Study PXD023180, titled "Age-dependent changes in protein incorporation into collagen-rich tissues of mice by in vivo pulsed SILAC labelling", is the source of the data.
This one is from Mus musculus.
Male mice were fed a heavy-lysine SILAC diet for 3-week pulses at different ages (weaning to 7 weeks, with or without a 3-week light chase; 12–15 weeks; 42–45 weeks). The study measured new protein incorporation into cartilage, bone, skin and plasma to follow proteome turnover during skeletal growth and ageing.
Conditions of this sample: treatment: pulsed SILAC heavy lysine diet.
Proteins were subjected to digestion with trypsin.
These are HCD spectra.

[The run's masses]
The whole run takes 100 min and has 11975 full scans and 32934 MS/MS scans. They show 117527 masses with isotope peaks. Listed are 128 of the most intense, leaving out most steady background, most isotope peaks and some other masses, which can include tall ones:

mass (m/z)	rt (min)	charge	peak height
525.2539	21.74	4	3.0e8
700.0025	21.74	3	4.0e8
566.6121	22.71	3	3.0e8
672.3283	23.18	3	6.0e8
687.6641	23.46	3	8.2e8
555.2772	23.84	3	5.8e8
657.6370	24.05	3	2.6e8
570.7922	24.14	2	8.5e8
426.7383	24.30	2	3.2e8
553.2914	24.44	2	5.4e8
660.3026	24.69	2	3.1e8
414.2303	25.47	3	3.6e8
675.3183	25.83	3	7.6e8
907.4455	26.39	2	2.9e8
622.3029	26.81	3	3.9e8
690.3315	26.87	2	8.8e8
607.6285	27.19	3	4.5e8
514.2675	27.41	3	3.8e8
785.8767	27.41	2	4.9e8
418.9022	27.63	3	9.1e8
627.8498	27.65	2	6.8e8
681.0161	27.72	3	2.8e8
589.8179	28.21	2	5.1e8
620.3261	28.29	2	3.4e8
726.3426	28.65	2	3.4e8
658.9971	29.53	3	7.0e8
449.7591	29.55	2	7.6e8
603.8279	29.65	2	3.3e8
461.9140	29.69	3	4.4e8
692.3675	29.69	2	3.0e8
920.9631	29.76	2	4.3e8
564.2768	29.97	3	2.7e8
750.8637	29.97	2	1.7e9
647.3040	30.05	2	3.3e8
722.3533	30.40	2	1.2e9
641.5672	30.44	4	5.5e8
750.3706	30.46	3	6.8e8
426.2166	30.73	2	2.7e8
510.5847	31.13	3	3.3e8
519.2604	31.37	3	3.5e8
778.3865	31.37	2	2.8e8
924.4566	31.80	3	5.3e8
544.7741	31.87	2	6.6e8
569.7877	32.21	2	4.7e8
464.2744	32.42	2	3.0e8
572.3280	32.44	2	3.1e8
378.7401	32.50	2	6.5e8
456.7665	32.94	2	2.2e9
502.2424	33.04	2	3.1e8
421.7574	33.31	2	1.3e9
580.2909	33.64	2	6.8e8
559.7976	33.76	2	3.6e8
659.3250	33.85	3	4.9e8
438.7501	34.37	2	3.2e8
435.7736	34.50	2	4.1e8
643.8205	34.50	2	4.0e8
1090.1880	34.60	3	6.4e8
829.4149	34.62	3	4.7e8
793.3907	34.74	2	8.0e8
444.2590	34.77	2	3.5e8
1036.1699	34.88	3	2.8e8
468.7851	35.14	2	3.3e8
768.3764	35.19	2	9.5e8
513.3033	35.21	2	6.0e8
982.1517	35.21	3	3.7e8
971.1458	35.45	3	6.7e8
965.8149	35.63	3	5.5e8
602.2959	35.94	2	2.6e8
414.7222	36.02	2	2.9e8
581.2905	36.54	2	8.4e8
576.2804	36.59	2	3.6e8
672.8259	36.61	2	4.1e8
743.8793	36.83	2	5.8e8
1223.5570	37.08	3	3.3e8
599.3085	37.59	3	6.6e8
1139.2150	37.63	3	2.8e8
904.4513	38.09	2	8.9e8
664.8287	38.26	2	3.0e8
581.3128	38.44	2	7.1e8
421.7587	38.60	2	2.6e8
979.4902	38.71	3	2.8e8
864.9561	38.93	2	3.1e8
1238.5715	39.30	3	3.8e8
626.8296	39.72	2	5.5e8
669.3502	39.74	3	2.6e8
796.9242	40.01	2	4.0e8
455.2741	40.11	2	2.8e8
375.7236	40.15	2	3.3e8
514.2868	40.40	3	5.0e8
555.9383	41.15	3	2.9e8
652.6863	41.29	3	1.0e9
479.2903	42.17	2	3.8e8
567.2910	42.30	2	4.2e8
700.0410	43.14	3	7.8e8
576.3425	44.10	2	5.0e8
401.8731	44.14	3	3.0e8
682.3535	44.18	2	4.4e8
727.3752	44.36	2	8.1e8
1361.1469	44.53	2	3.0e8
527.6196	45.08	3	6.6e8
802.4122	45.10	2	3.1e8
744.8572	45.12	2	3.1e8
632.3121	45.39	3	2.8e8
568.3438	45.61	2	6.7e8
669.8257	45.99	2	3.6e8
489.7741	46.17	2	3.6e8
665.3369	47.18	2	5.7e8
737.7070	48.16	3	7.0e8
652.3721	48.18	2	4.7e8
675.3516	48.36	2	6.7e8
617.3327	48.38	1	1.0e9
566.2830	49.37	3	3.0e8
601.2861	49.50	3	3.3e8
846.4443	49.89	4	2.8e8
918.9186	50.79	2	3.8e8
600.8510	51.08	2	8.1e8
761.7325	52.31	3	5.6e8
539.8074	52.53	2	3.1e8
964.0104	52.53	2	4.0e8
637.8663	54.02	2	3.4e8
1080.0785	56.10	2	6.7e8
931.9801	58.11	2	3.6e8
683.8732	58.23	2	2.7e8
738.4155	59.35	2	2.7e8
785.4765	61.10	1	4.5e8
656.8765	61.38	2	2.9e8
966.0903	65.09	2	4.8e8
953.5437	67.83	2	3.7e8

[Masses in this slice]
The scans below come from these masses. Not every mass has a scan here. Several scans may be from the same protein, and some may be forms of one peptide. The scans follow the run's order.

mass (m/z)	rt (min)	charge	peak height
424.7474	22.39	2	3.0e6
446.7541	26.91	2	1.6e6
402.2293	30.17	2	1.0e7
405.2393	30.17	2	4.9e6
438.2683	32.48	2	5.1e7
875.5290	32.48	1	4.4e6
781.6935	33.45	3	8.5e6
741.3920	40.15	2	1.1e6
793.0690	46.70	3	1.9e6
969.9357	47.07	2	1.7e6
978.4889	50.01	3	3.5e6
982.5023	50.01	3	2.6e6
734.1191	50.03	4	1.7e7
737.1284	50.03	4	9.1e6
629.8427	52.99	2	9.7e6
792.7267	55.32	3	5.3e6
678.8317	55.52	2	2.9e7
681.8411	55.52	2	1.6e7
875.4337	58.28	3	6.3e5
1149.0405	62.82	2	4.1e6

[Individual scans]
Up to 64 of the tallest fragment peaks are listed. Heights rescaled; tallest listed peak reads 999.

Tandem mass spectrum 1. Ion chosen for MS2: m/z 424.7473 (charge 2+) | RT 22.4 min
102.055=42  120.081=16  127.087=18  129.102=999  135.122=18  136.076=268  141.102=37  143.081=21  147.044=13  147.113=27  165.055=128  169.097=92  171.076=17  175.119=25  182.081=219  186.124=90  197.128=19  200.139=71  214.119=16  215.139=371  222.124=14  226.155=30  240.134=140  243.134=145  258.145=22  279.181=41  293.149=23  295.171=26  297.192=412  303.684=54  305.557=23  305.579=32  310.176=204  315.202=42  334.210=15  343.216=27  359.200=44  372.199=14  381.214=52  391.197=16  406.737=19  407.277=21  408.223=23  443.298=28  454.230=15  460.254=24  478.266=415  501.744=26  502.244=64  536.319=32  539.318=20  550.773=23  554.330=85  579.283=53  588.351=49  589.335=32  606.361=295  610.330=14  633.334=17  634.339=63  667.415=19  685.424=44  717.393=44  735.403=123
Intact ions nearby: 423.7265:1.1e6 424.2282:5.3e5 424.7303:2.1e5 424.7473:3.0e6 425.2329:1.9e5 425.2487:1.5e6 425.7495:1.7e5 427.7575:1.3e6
Assignments:
- 182.08: y1+ +Y
- 310.18: y2+ +K
- 381.21: y3+ +A
- 478.27: y4+ +P
- 606.36: y5+ +K
- 303.68: y5++
- 735.40: y6+ +E
- 243.13: b2+ +LE
- 539.32: b5+ +KPA
- 667.42: b6+ +K
- 334.21: b6++
- 293.15: y2-NH3+
- 460.25: y4-H2O+
- 589.34: y5-NH3+
- 295.17: y5-NH3++
- 717.39: y6-H2O+
- 359.20: y6-H2O++
- 215.14: a2+
- 141.10: internal PA-CO
- 169.10: internal PA
- 200.14: internal AK
- 226.16: internal KP
- 240.13: internal EK-H2O
- 258.15: internal EK
- 297.19: internal KPA
- 102.06: immonium E
- 136.08: immonium Y
Peptide: LEKPAKY, probability 99%
Source protein: Glyceraldehyde-3-phosphate dehydrogenase (Gapdh, P16858)

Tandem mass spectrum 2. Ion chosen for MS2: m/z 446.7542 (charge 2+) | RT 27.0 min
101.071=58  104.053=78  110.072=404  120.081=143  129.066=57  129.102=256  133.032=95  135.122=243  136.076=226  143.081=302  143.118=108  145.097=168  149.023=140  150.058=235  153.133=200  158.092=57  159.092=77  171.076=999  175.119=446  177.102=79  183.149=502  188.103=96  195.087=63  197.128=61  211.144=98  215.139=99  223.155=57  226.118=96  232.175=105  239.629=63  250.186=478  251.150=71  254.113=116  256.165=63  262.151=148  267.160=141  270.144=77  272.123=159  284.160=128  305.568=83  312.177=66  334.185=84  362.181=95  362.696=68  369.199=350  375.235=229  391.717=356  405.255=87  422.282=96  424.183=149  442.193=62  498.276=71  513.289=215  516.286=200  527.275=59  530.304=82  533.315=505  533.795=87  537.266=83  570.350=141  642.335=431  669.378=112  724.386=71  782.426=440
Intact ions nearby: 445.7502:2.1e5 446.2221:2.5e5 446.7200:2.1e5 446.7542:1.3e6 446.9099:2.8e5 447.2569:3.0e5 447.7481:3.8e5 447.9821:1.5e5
Assignments:
- 150.06: y1+ +M
- 405.26: b4+
- 533.32: b5+ +Q
- 267.16: b5++
- 516.29: b5-NH3+
- 101.07: immonium Q
- 104.05: immonium M
Peptide: K[+6.0201]AQAQPIM, probability 50%
Source protein: ATP synthase peripheral stalk subunit b, mitochondrial (Atp5pb, Q9CQQ7), if the peptide is right

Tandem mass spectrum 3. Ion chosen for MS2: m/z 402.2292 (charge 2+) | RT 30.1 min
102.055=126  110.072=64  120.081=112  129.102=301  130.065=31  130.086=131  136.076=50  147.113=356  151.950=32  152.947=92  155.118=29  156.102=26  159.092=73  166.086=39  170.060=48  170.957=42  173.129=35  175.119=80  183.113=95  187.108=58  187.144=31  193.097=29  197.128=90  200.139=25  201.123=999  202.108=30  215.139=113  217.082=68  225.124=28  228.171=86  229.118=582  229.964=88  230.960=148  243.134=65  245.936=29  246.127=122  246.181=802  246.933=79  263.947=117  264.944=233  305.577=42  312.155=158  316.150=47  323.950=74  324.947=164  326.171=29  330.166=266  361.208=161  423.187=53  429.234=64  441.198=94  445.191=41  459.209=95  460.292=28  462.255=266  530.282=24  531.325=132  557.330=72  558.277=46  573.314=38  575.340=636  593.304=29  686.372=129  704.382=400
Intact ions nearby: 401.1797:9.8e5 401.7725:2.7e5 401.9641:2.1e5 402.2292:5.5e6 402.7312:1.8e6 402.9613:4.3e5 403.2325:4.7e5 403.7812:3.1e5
Assignments:
- 147.11: y1+ +K
- 246.18: y2+ +V
- 704.38: y6+
- 201.12: b2+ +VT
- 429.23: b4+ +VE
- 558.28: b5+ +E
- 129.10: y1-H2O+
- 130.09: y1-NH3+
- 228.17: y2-H2O+
- 686.37: y6-H2O+
- 183.11: b2-H2O+
- 173.13: a2+
- 530.28: a5+
- 312.16: internal TVE-H2O
- 330.17: internal TVE
- 459.21: internal TVEE
- 102.06: immonium E
Peptide: VTVEEVK, probability 60%

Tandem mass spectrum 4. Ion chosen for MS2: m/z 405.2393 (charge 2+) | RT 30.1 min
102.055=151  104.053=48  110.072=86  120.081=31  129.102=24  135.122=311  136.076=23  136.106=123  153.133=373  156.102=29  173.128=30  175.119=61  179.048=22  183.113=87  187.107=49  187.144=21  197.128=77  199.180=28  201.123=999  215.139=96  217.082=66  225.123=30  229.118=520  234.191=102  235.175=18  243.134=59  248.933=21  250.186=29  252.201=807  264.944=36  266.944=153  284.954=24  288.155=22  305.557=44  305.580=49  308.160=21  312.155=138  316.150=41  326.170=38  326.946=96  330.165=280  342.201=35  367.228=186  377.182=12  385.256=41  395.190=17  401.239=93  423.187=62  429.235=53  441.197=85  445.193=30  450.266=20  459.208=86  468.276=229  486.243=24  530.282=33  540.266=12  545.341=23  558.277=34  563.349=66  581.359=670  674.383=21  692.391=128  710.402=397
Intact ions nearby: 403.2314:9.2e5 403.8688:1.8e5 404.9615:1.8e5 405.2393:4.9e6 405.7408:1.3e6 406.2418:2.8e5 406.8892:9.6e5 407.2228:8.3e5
Assignments:
- 153.13: y1+ +K[+6.0201]
- 252.20: y2+ +V
- 201.12: b2+ +TV
- 330.17: b3+ +E
- 445.19: b4+ +D
- 558.28: b5+ +L
- 135.12: y1-H2O+
- 136.11: y1-NH3+
- 234.19: y2-H2O+
- 235.18: y2-NH3+
- 183.11: b2-H2O+
- 312.16: b3-H2O+
- 540.27: b5-H2O+
- 173.13: a2+
- 530.28: a5+
- 102.06: immonium E
Peptide: TVEDLVK[+6.0201], probability 95%
Source protein: Nesprin-1 (Syne1, Q6ZWR6) (or a close relative)

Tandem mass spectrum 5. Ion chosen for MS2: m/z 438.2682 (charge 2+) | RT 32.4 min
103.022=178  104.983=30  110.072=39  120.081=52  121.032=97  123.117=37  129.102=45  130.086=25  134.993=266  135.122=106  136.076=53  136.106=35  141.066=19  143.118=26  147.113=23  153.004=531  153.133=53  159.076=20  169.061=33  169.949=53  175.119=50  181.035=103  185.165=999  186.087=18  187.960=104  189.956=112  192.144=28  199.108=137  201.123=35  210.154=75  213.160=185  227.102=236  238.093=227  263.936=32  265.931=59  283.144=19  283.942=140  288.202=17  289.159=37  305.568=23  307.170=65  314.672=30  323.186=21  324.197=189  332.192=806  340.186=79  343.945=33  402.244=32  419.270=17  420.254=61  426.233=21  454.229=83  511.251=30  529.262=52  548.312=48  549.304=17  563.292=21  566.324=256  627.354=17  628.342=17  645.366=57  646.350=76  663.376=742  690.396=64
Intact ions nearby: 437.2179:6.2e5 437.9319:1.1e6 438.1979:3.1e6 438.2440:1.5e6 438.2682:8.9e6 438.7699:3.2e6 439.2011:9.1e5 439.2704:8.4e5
Assignments:
- 153.13: y1+ +K[+6.0201]
- 210.15: y2+ +G
- 324.20: y3+ +N
- 566.32: y5+ +EL
- 663.38: y6+ +P
- 332.19: y6++
- 213.16: b2+ +VI
- 135.12: y1-H2O+
- 136.11: y1-NH3+
- 192.14: y2-H2O+
- 307.17: y3-NH3+
- 419.27: y4-H2O+
- 420.25: y4-NH3+
- 548.31: y5-H2O+
- 645.37: y6-H2O+
- 646.35: y6-NH3+
- 323.19: y6-H2O++
- 185.17: a2+
- 199.11: internal PE-CO
- 227.10: internal PE
- 340.19: internal IPE
- 454.23: internal PELN
- 511.25: internal PELNG
Peptide: VIPELNGK[+6.0201], probability 99%
Source protein: Glyceraldehyde-3-phosphate dehydrogenase (Gapdh, P16858)

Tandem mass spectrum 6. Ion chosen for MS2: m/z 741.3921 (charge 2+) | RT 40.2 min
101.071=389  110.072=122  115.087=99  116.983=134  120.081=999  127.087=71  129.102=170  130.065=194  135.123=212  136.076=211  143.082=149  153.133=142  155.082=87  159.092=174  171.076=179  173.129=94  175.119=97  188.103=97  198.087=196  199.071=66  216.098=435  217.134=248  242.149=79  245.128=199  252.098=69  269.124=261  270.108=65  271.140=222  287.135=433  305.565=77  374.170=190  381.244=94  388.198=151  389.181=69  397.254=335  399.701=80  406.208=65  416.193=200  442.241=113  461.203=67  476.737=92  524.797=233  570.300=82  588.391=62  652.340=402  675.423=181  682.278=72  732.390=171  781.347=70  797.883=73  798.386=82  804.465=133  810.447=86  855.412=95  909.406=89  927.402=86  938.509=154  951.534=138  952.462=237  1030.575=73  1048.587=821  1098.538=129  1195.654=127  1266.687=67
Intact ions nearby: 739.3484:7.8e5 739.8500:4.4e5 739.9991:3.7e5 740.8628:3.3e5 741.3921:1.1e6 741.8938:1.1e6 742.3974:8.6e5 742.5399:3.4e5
Assignments:
- 153.13: y1+ +K[+6.0201]
- 397.25: y3+ +PF
- 588.39: y5+ +GK[+6.0201]
- 675.42: y6+ +S
- 804.47: y7+ +E
- 951.53: y8+ +F
- 1048.59: y9+ +P
- 524.80: y9++
- 1195.65: y10+ +F
- 1266.69: y11+ +A
- 216.10: b2+ +QS
- 287.14: b3+ +A
- 135.12: y1-H2O+
- 1030.58: y9-H2O+
- 198.09: b2-H2O+
- 199.07: b2-NH3+
- 269.12: b3-H2O+
- 270.11: b3-NH3+
- 416.19: b4-H2O+
- 101.07: a1+
- 188.10: a2+
- 732.39: precursor-H2O++
- 217.13: internal FP-CO
- 245.13: internal FP
- 374.17: internal PFE
- 461.20: internal PFES
- 652.34: internal PFESGK[+6.0201]
- 120.08: immonium F
Peptide: QSAFPFESGK[+6.0201]PFK[+6.0201], probability 99%
Source protein: Galectin-3 (Lgals3, P16110)

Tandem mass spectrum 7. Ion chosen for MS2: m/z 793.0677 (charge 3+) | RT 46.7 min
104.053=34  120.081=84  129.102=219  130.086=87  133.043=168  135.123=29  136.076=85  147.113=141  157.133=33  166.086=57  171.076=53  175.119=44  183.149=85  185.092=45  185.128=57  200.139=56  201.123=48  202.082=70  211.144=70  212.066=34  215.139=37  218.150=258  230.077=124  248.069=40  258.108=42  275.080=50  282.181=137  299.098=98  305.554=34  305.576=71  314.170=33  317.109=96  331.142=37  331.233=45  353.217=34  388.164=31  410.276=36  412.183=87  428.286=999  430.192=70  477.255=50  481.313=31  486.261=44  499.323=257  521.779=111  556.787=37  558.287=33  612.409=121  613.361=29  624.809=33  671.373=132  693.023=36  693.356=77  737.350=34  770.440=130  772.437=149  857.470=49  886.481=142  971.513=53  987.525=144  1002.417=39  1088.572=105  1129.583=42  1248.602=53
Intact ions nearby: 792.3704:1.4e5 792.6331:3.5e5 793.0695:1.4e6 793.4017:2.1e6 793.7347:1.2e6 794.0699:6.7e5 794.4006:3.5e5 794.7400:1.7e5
Assignments:
- 147.11: y1+ +K
- 218.15: y2+ +A
- 331.23: y3+ +L
- 428.29: y4+ +P
- 499.32: y5+ +A
- 612.41: y6+ +L
- 772.44: y7+ +C[+57.0215]
- 886.48: y8+ +N
- 987.53: y9+ +T
- 1088.57: y10+ +T
- 1248.60: y11+ +C[+57.0215]
- 624.81: y11++
- 230.08: b2+ +DN
- 317.11: b3+ +S
- 430.19: b4+ +L
- 558.29: b5+ +K
- 671.37: b6+ +I
- 770.44: b7+ +V
- 857.47: b8+ +S
- 971.51: b9+ +N
- 486.26: b9++
- 521.78: b10++ +A
- 1129.58: b11+ +S
- 129.10: y1-H2O+
- 130.09: y1-NH3+
- 200.14: y2-H2O+
- 201.12: y2-NH3+
- 410.28: y4-H2O+
- 212.07: b2-H2O+
- 299.10: b3-H2O+
- 412.18: b4-H2O+
- 477.26: b9-H2O++
- 556.79: b11-NH3++
- 737.35: b14-H2O++
- 202.08: a2+
- 157.13: internal LA-CO
- 183.15: internal PL-CO
- 185.13: internal LA
- 211.14: internal PL
- 248.07: internal SC[+57.0215]
- 275.08: internal NC[+57.0215]
- 282.18: internal LAP
- 353.22: internal APLA
- 388.16: internal NC[+57.0215]L
- 133.04: immonium C(cam)
Peptide: DNSLKIVSNASC[+57.0215]TTNC[+57.0215]LAPLAK, probability 99%
Source protein: Glyceraldehyde-3-phosphate dehydrogenase (Gapdh, P16858)

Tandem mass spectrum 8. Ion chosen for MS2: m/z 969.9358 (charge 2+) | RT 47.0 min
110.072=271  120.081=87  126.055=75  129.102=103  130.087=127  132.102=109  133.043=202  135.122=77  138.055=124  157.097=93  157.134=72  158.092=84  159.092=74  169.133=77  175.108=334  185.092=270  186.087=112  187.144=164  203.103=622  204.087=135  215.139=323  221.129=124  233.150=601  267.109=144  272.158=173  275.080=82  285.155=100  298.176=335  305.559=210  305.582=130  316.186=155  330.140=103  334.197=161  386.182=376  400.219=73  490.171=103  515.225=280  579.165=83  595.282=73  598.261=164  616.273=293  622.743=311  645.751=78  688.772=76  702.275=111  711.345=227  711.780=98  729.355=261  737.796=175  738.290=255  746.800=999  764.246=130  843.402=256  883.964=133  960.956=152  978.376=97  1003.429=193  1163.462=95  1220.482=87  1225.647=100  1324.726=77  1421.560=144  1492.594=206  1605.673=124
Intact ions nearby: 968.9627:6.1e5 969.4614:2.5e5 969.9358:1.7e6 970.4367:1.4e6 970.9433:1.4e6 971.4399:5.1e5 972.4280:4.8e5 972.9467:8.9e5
Assignments:
- 132.10: y1+ +L
- 233.15: y2+ +T
- 334.20: y3+ +T
- 386.18: b3+ +TFH
- 515.23: b4+ +E
- 616.27: b5+ +T
- 729.36: b6+ +L
- 843.40: b7+ +N
- 1003.43: b8+ +C[+57.0215]
- 1163.46: b9+ +C[+57.0215]
- 1220.48: b10+ +G
- 1421.56: b12+ +SN
- 1492.59: b13+ +A
- 746.80: b13++
- 1605.67: b14+ +L
- 215.14: y2-H2O+
- 316.19: y3-H2O+
- 598.26: b5-H2O+
- 711.35: b6-H2O+
- 645.75: b11-NH3++
- 702.28: b12-H2O++
- 737.80: b13-H2O++
- 738.29: b13-NH3++
- 221.13: a2+
- 158.09: internal NA-CO
- 175.11: internal TT-CO
- 185.09: internal TT-H2O
- 186.09: internal NA
- 203.10: internal TT
- 267.11: internal HE
- 275.08: internal NC[+57.0215]
- 330.14: internal GSNA
- 400.22: internal NALT
- 110.07: immonium H
- 120.08: immonium F
- 133.04: immonium C(cam)
Peptide: TFHETLNC[+57.0215]C[+57.0215]GSNALTTL, probability 99%
Source protein: CD81 antigen (Cd81, P35762)

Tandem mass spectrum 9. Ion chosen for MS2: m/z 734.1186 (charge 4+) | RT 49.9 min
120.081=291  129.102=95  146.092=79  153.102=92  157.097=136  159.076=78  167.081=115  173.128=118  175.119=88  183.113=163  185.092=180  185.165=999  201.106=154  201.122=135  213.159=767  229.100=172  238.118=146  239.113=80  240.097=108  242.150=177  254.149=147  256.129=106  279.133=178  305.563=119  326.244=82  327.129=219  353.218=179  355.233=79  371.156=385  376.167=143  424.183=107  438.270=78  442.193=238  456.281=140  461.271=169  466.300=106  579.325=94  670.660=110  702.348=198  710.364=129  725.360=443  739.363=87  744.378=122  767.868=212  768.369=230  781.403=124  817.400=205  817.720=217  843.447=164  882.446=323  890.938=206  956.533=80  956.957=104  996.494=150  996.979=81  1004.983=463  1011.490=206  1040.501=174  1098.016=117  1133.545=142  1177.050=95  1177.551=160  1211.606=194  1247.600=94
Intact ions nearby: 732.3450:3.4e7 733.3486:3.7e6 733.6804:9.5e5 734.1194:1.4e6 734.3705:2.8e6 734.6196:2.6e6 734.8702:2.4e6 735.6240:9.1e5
Assignments:
- 461.27: y4+
- 739.36: y6+ +YD
- 996.49: y8+ +EK
- 1247.60: y10+ +NH
- 702.35: y12++ +GV
- 767.87: y13++ +M
- 817.40: y14++ +V
- 890.94: y15++ +F
- 1004.98: y17++ +PM
- 1040.50: y18++ +A
- 1098.02: y19++ +D
- 1177.05: y21++ +SA
- 213.16: b2+ +VI
- 326.24: b3+ +I
- 129.10: y1-H2O+
- 466.30: b5-H2O+
- 185.17: a2+
- 238.12: internal SAP-H2O
- 256.13: internal SAP
- 371.16: internal PSAD
- 376.17: internal PMF
- 442.19: internal PSADA
- 120.08: immonium F
- 768.37: y13++ isotope
- 1177.55: y21++ isotope
Peptide: VIISAPSADAPMFVMGVNHEKYDNSLK, probability 99%
Source protein: Glyceraldehyde-3-phosphate dehydrogenase (Gapdh, P16858)

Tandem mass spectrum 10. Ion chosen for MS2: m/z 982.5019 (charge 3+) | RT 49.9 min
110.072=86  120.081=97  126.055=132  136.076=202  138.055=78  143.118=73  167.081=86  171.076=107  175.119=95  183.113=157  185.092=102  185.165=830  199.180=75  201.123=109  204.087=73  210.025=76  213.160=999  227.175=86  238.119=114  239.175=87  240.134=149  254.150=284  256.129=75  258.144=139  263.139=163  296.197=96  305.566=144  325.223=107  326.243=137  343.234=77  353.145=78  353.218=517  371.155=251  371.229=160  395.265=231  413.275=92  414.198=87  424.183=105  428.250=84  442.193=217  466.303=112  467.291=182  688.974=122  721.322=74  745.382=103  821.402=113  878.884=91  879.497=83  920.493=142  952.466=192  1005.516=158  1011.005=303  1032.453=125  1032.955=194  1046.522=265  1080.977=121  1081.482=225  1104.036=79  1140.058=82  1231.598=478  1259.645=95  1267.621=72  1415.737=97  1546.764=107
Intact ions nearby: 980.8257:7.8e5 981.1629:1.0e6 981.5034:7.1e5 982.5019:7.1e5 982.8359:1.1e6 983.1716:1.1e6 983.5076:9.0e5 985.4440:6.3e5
Against scan 9, this peptide measures about 12.04 Da heavier. The peaks in common include scan 9's b2+ and b3+. Moved by the same mass, divided by the ion's charge: scan 9's y10+ to 1259.65, y17++ to 1011.01, y18++ to 1046.52, y19++ to 1104.04.
Assignments:
- 467.29: y4+
- 745.38: y6+ +YD
- 879.50: y7+ +K[+6.0201]
- 1259.65: y10+ +NHE
- 1415.74: y12+ +GV
- 1546.76: y13+ +M
- 1011.01: y17++
- 1046.52: y18++ +A
- 1104.04: y19++ +D
- 1231.60: y22++ +PSA
- 213.16: b2+ +VI
- 326.24: b3+ +I
- 413.28: b4+ +S
- 395.27: b4-H2O+
- 466.30: b5-H2O+
- 185.17: a2+
- 167.08: internal PS-H2O
- 183.11: internal IS-H2O
- 185.09: internal PS
- 199.18: internal II-CO
- 201.12: internal IS
- 227.18: internal II
- 238.12: internal SAP-H2O
- 256.13: internal SAP
- 371.16: internal PSAD
- 442.19: internal PSADA
- 110.07: immonium H
- 120.08: immonium F
- 136.08: immonium Y
Peptide: VIISAPSADAPMFVMGVNHEK[+6.0201]YDNSLK[+6.0201], probability 99%
Source protein: Glyceraldehyde-3-phosphate dehydrogenase (Gapdh, P16858)

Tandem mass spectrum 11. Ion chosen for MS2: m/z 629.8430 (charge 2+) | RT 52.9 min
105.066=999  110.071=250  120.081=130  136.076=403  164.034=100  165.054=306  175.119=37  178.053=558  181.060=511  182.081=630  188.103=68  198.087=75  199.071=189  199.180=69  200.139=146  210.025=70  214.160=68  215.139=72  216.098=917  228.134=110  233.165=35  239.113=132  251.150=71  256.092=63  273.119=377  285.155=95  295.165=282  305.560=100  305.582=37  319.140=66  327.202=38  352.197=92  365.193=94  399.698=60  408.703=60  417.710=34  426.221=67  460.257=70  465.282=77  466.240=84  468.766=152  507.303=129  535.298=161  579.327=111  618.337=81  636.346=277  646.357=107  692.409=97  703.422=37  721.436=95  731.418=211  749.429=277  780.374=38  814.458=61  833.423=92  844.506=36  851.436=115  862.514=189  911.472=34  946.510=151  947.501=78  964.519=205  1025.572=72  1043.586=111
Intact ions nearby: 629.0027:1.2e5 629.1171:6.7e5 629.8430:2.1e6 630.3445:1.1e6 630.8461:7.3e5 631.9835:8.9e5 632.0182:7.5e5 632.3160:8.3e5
Assignments:
- 182.08: y1+ +Y
- 295.17: y2+ +L
- 1043.59: y8+
- 216.10: b2+ +QS
- 466.24: b4+ +IH
- 579.33: b5+ +L
- 964.52: b8+ +EQK
- 1025.57: y8-H2O+
- 198.09: b2-H2O+
- 199.07: b2-NH3+
- 946.51: b8-H2O+
- 947.50: b8-NH3+
- 188.10: a2+
- 110.07: immonium H
- 136.08: immonium Y
Peptide: QSIHLEQKLY, probability 98%
Source protein: Nesprin-1 (Syne1, Q6ZWR6)

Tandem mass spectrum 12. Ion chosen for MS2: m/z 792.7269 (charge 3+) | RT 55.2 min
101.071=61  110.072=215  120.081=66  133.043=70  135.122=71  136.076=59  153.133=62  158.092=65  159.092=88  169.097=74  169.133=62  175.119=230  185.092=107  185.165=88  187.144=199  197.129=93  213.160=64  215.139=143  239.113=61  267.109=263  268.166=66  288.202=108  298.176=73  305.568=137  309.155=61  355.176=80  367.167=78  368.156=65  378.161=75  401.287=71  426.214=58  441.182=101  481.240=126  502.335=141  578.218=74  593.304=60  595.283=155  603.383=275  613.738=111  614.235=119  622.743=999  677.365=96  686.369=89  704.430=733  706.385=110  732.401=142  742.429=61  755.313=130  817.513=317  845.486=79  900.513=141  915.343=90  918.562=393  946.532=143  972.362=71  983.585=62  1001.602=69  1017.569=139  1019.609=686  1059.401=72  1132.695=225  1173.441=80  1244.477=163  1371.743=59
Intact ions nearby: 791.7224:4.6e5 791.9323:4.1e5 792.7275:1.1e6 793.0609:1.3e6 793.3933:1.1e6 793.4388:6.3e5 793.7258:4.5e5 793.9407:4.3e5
Assignments:
- 175.12: y1+ +R
- 288.20: y2+ +L
- 401.29: y3+ +I
- 502.34: y4+ +T
- 603.38: y5+ +T
- 704.43: y6+ +T
- 817.51: y7+ +L
- 918.56: y8+ +T
- 1019.61: y9+ +T
- 1132.70: y10+ +L
- 267.11: b2+ +HE
- 368.16: b3+ +T
- 481.24: b4+ +L
- 595.28: b5+ +N
- 755.31: b6+ +C[+57.0215]
- 378.16: b6++
- 915.34: b7+ +C[+57.0215]
- 972.36: b8+ +G
- 1059.40: b9+ +S
- 1173.44: b10+ +N
- 1244.48: b11+ +A
- 622.74: b11++
- 158.09: y1-NH3+
- 1001.60: y9-H2O+
- 578.22: b10-H2O++
- 613.74: b11-H2O++
- 614.24: b11-NH3++
- 239.11: a2+
- 187.14: internal TL-CO
- 197.13: internal TL-H2O
- 215.14: internal TL
- 110.07: immonium H
- 133.04: immonium C(cam)
Peptide: HETLNC[+57.0215]C[+57.0215]GSNALTTLTTTILR, probability 99%
Source protein: CD81 antigen (Cd81, P35762)

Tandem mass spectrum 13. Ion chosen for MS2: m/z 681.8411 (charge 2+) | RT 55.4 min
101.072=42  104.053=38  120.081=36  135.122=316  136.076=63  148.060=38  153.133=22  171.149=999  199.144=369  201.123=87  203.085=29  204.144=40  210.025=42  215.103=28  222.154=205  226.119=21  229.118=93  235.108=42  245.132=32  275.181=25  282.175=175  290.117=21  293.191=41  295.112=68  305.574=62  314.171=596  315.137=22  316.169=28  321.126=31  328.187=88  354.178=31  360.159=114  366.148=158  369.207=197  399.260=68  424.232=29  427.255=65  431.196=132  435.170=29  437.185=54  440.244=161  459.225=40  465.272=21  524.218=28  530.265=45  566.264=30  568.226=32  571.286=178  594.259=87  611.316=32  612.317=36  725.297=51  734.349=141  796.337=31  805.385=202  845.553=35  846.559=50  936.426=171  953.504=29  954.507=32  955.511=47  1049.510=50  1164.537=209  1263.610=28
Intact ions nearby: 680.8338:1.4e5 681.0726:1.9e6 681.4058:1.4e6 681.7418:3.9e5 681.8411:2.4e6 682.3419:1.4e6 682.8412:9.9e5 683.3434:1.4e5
Assignments:
- 148.06: y1+ +E
- 282.18: y2+ +K[+6.0201]
- 369.21: y3+ +S
- 440.24: y4+ +A
- 571.29: y5+ +M
- 734.35: y6+ +Y
- 805.39: y7+ +A
- 936.43: y8+ +M
- 1049.51: y9+ +L
- 1164.54: y10+ +D
- 1263.61: y11+ +V
- 199.14: b2+ +VV
- 314.17: b3+ +D
- 427.26: b4+ +L
- 611.32: b6-H2O+
- 171.15: a2+
- 399.26: a4+
- 201.12: internal DL-CO
- 203.09: internal MA
- 204.14: internal SK[+6.0201]-H2O
- 215.10: internal VD
- 222.15: internal SK[+6.0201]
- 229.12: internal DL
- 235.11: internal AY
- 245.13: internal LM
- 275.18: internal ASK[+6.0201]-H2O
- 290.12: internal MAS
- 293.19: internal ASK[+6.0201]
- 295.11: internal YM
- 316.17: internal LMA
- 328.19: internal VDL
- 360.16: internal DLM
- 366.15: internal MAY
- 424.23: internal MASK[+6.0201]
- 431.20: internal DLMA
- 437.19: internal AYMA
- 459.23: internal VDLM
- 104.05: immonium M
- 136.08: immonium Y
Peptide: VVDLMAYMASK[+6.0201]E, probability 99%
Source protein: Glyceraldehyde-3-phosphate dehydrogenase (Gapdh, P16858)

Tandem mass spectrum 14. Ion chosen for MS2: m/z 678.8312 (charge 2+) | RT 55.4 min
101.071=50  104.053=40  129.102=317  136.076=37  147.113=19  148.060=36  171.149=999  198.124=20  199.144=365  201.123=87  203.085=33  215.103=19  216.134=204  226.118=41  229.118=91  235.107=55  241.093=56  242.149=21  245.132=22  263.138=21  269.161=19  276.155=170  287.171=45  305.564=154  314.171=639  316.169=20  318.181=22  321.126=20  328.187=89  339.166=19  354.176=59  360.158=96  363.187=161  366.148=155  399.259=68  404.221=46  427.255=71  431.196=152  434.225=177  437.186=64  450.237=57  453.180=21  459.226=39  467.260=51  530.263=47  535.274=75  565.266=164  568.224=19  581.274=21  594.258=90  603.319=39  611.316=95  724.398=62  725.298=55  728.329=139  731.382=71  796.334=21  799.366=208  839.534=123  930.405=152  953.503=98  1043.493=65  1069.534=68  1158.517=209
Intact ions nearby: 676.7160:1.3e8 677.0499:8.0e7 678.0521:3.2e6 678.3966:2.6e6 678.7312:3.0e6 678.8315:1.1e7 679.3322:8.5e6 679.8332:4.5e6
Relative to scan 13, this peptide measures about 6.02 Da lighter. Recurring here: that scan's b2+, b3+, b4+ and y1+. Shifted by that mass: that scan's y2+ to 276.16, y3+ to 363.19, y4+ to 434.23, y5+ to 565.27, y6+ to 728.33.
Assignments:
- 148.06: y1+ +E
- 276.16: y2+ +K
- 363.19: y3+ +S
- 434.23: y4+ +A
- 565.27: y5+ +M
- 728.33: y6+ +Y
- 799.37: y7+ +A
- 930.41: y8+ +M
- 1043.49: y9+ +L
- 1158.52: y10+ +D
- 199.14: b2+ +VV
- 314.17: b3+ +D
- 427.26: b4+ +L
- 611.32: b6-H2O+
- 171.15: a2+
- 399.26: a4+
- 198.12: internal SK-H2O
- 201.12: internal DL-CO
- 203.09: internal MA
- 215.10: internal VD
- 216.13: internal SK
- 229.12: internal DL
- 235.11: internal AY
- 245.13: internal LM
- 269.16: internal ASK-H2O
- 287.17: internal ASK
- 316.17: internal LMA
- 328.19: internal VDL
- 360.16: internal DLM
- 366.15: internal MAY
- 431.20: internal DLMA
- 437.19: internal AYMA
- 453.18: internal YMAS
- 459.23: internal VDLM
- 104.05: immonium M
- 136.08: immonium Y
Peptide: VVDLMAYMASKE, probability 99%
Source protein: Glyceraldehyde-3-phosphate dehydrogenase (Gapdh, P16858)

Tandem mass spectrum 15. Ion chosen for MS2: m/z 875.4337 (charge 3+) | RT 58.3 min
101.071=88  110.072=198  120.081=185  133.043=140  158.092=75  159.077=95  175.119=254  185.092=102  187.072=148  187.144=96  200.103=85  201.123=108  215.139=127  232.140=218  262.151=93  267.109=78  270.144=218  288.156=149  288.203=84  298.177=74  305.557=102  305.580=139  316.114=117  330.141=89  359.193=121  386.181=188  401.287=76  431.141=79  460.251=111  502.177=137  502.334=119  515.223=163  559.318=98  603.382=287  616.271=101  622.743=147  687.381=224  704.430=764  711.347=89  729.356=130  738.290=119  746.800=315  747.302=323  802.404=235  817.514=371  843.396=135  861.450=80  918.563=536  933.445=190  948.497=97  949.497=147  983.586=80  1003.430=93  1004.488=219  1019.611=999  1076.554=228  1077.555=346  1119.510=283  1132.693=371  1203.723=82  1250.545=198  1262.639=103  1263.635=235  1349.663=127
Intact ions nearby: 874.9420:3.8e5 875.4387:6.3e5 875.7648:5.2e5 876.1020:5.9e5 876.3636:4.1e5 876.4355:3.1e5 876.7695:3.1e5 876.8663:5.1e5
Compared with scan 12, this peptide measures about 248.12 Da heavier. Shared peaks include scan 12's y3+, y4+, y5+, y6+, y7+, y8+, y9+ and y10+. Moved by the same mass: scan 12's b2+ to 515.22 (b4+ here), b3+ to 616.27 (b5+ here), b4+ to 729.36 (b6+ here), b5+ to 843.40 (b7+ here), b6+ to 1003.43 (b8+ here).
Assignments:
- 175.12: y1+ +R
- 288.20: y2+ +L
- 401.29: y3+ +I
- 502.33: y4+ +T
- 603.38: y5+ +T
- 704.43: y6+ +T
- 817.51: y7+ +L
- 918.56: y8+ +T
- 1019.61: y9+ +T
- 1132.69: y10+ +L
- 1203.72: y11+ +A
- 386.18: b3+ +TFH
- 515.22: b4+ +E
- 616.27: b5+ +T
- 729.36: b6+ +L
- 843.40: b7+ +N
- 1003.43: b8+ +C[+57.0215]
- 746.80: b13++
- 158.09: y1-NH3+
- 711.35: b6-H2O+
- 738.29: b13-NH3++
- 187.14: internal TL-CO
- 215.14: internal TL
- 267.11: internal HE
- 330.14: internal GSNA
- 110.07: immonium H
- 120.08: immonium F
- 133.04: immonium C(cam)
- 747.30: b13++ isotope
Peptide: TFHETLNC[+57.0215]C[+57.0215]GSNALTTLTTTILR, probability 99%
Source protein: CD81 antigen (Cd81, P35762)
Further peaks fit a co-eluting peptide: DAEDAMDAMDGAVLDGR (2+), giving b2+ 187.07, y2+ 232.14, b3+ 316.11, b4+ 431.14, y4+ 460.25, b5+ 502.18, y5+ 559.32, y7+ 687.38, y8+ 802.40, y9+ 933.45, y10+ 1004.49, y11+ 1119.51, y12+ 1250.55

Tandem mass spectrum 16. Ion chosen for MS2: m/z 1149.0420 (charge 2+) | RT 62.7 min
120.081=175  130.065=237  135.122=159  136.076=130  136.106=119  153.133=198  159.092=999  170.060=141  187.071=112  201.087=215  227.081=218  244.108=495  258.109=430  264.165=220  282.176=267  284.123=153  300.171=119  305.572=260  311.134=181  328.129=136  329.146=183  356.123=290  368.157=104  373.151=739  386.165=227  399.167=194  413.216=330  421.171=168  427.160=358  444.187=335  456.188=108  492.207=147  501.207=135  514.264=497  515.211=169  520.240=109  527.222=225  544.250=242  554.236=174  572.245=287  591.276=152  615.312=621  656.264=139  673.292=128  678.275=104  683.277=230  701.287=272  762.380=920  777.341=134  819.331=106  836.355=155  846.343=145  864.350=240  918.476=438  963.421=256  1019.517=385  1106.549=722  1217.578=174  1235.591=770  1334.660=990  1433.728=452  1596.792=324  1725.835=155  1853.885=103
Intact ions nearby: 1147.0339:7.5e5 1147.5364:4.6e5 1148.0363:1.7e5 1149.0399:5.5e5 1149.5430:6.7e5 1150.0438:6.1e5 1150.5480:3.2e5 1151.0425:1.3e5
Assignments:
- 153.13: y1+ +K[+6.0201]
- 282.18: y2+ +E
- 413.22: y3+ +M
- 514.26: y4+ +T
- 615.31: y5+ +T
- 762.38: y6+ +F
- 918.48: y8+ +GV
- 1019.52: y9+ +T
- 1106.55: y10+ +S
- 1235.59: y11+ +E
- 1334.66: y12+ +V
- 1433.73: y13+ +V
- 1596.79: y14+ +Y
- 1725.84: y15+ +E
- 1853.89: y17+ +GA
- 244.11: b2+ +WG
- 373.15: b3+ +E
- 444.19: b4+ +A
- 501.21: b5+ +G
- 572.25: b6+ +A
- 701.29: b7+ +E
- 864.35: b8+ +Y
- 963.42: b9+ +V
- 135.12: y1-H2O+
- 136.11: y1-NH3+
- 264.17: y2-H2O+
- 1217.58: y11-H2O+
- 554.24: b6-H2O+
- 683.28: b7-H2O+
- 846.34: b8-H2O+
- 544.25: a6+
- 673.29: a7+
- 836.36: a8+
- 187.07: internal GE
- 201.09: internal EA
- 258.11: internal GEA
- 329.15: internal EAGA
- 421.17: internal GAEY
- 120.08: immonium F
- 136.08: immonium Y
- 159.09: immonium W
Peptide: WGEAGAEYVVESTGVFTTMEK[+6.0201], probability 99%
Source protein: Glyceraldehyde-3-phosphate dehydrogenase (Gapdh, P16858)

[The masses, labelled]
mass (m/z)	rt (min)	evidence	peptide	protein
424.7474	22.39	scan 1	LEKPAKY	Gapdh
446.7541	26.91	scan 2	K[+6.0201]AQAQPIM (uncertain)	Atp5pb, if the peptide is right
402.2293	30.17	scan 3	VTVEEVK (uncertain)	-
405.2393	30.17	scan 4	TVEDLVK[+6.0201]	Syne1 (or a close relative)
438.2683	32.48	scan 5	VIPELNGK[+6.0201]	Gapdh
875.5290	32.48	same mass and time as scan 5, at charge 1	VIPELNGK[+6.0201]	Gapdh
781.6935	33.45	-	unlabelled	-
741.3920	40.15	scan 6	QSAFPFESGK[+6.0201]PFK[+6.0201]	Lgals3
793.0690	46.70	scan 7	DNSLKIVSNASC[+57.0215]TTNC[+57.0215]LAPLAK	Gapdh
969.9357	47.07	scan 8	TFHETLNC[+57.0215]C[+57.0215]GSNALTTL	Cd81
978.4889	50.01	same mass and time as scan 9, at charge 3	VIISAPSADAPMFVMGVNHEKYDNSLK	Gapdh
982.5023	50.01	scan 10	VIISAPSADAPMFVMGVNHEK[+6.0201]YDNSLK[+6.0201]	Gapdh
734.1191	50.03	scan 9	VIISAPSADAPMFVMGVNHEKYDNSLK	Gapdh
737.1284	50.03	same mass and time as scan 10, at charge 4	VIISAPSADAPMFVMGVNHEK[+6.0201]YDNSLK[+6.0201]	Gapdh
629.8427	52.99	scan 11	QSIHLEQKLY	Syne1
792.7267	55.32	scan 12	HETLNC[+57.0215]C[+57.0215]GSNALTTLTTTILR	Cd81
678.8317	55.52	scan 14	VVDLMAYMASKE	Gapdh
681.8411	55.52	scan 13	VVDLMAYMASK[+6.0201]E	Gapdh
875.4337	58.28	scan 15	TFHETLNC[+57.0215]C[+57.0215]GSNALTTLTTTILR	Cd81
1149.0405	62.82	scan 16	WGEAGAEYVVESTGVFTTMEK[+6.0201]	Gapdh

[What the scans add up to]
- Scans 1, 5, 7, 9, 10, 13, 14 and 16: 6 peptides of Glyceraldehyde-3-phosphate dehydrogenase (Gapdh, P16858). These scans cover residues 85-105, 117-160, 218-225, 247-253 and 322-333 of its 333 residues.
- Scans 4 and 11: 2 peptides of Nesprin-1 (Syne1, Q6ZWR6). These scans cover residues 2832-2838 and 6378-6387 of its 8799 residues. 1 of the peptides could also come from a close relative.
- Scans 8, 12 and 15: 3 peptides of CD81 antigen (Cd81, P35762). These scans cover residues 149-171 of its 236 residues.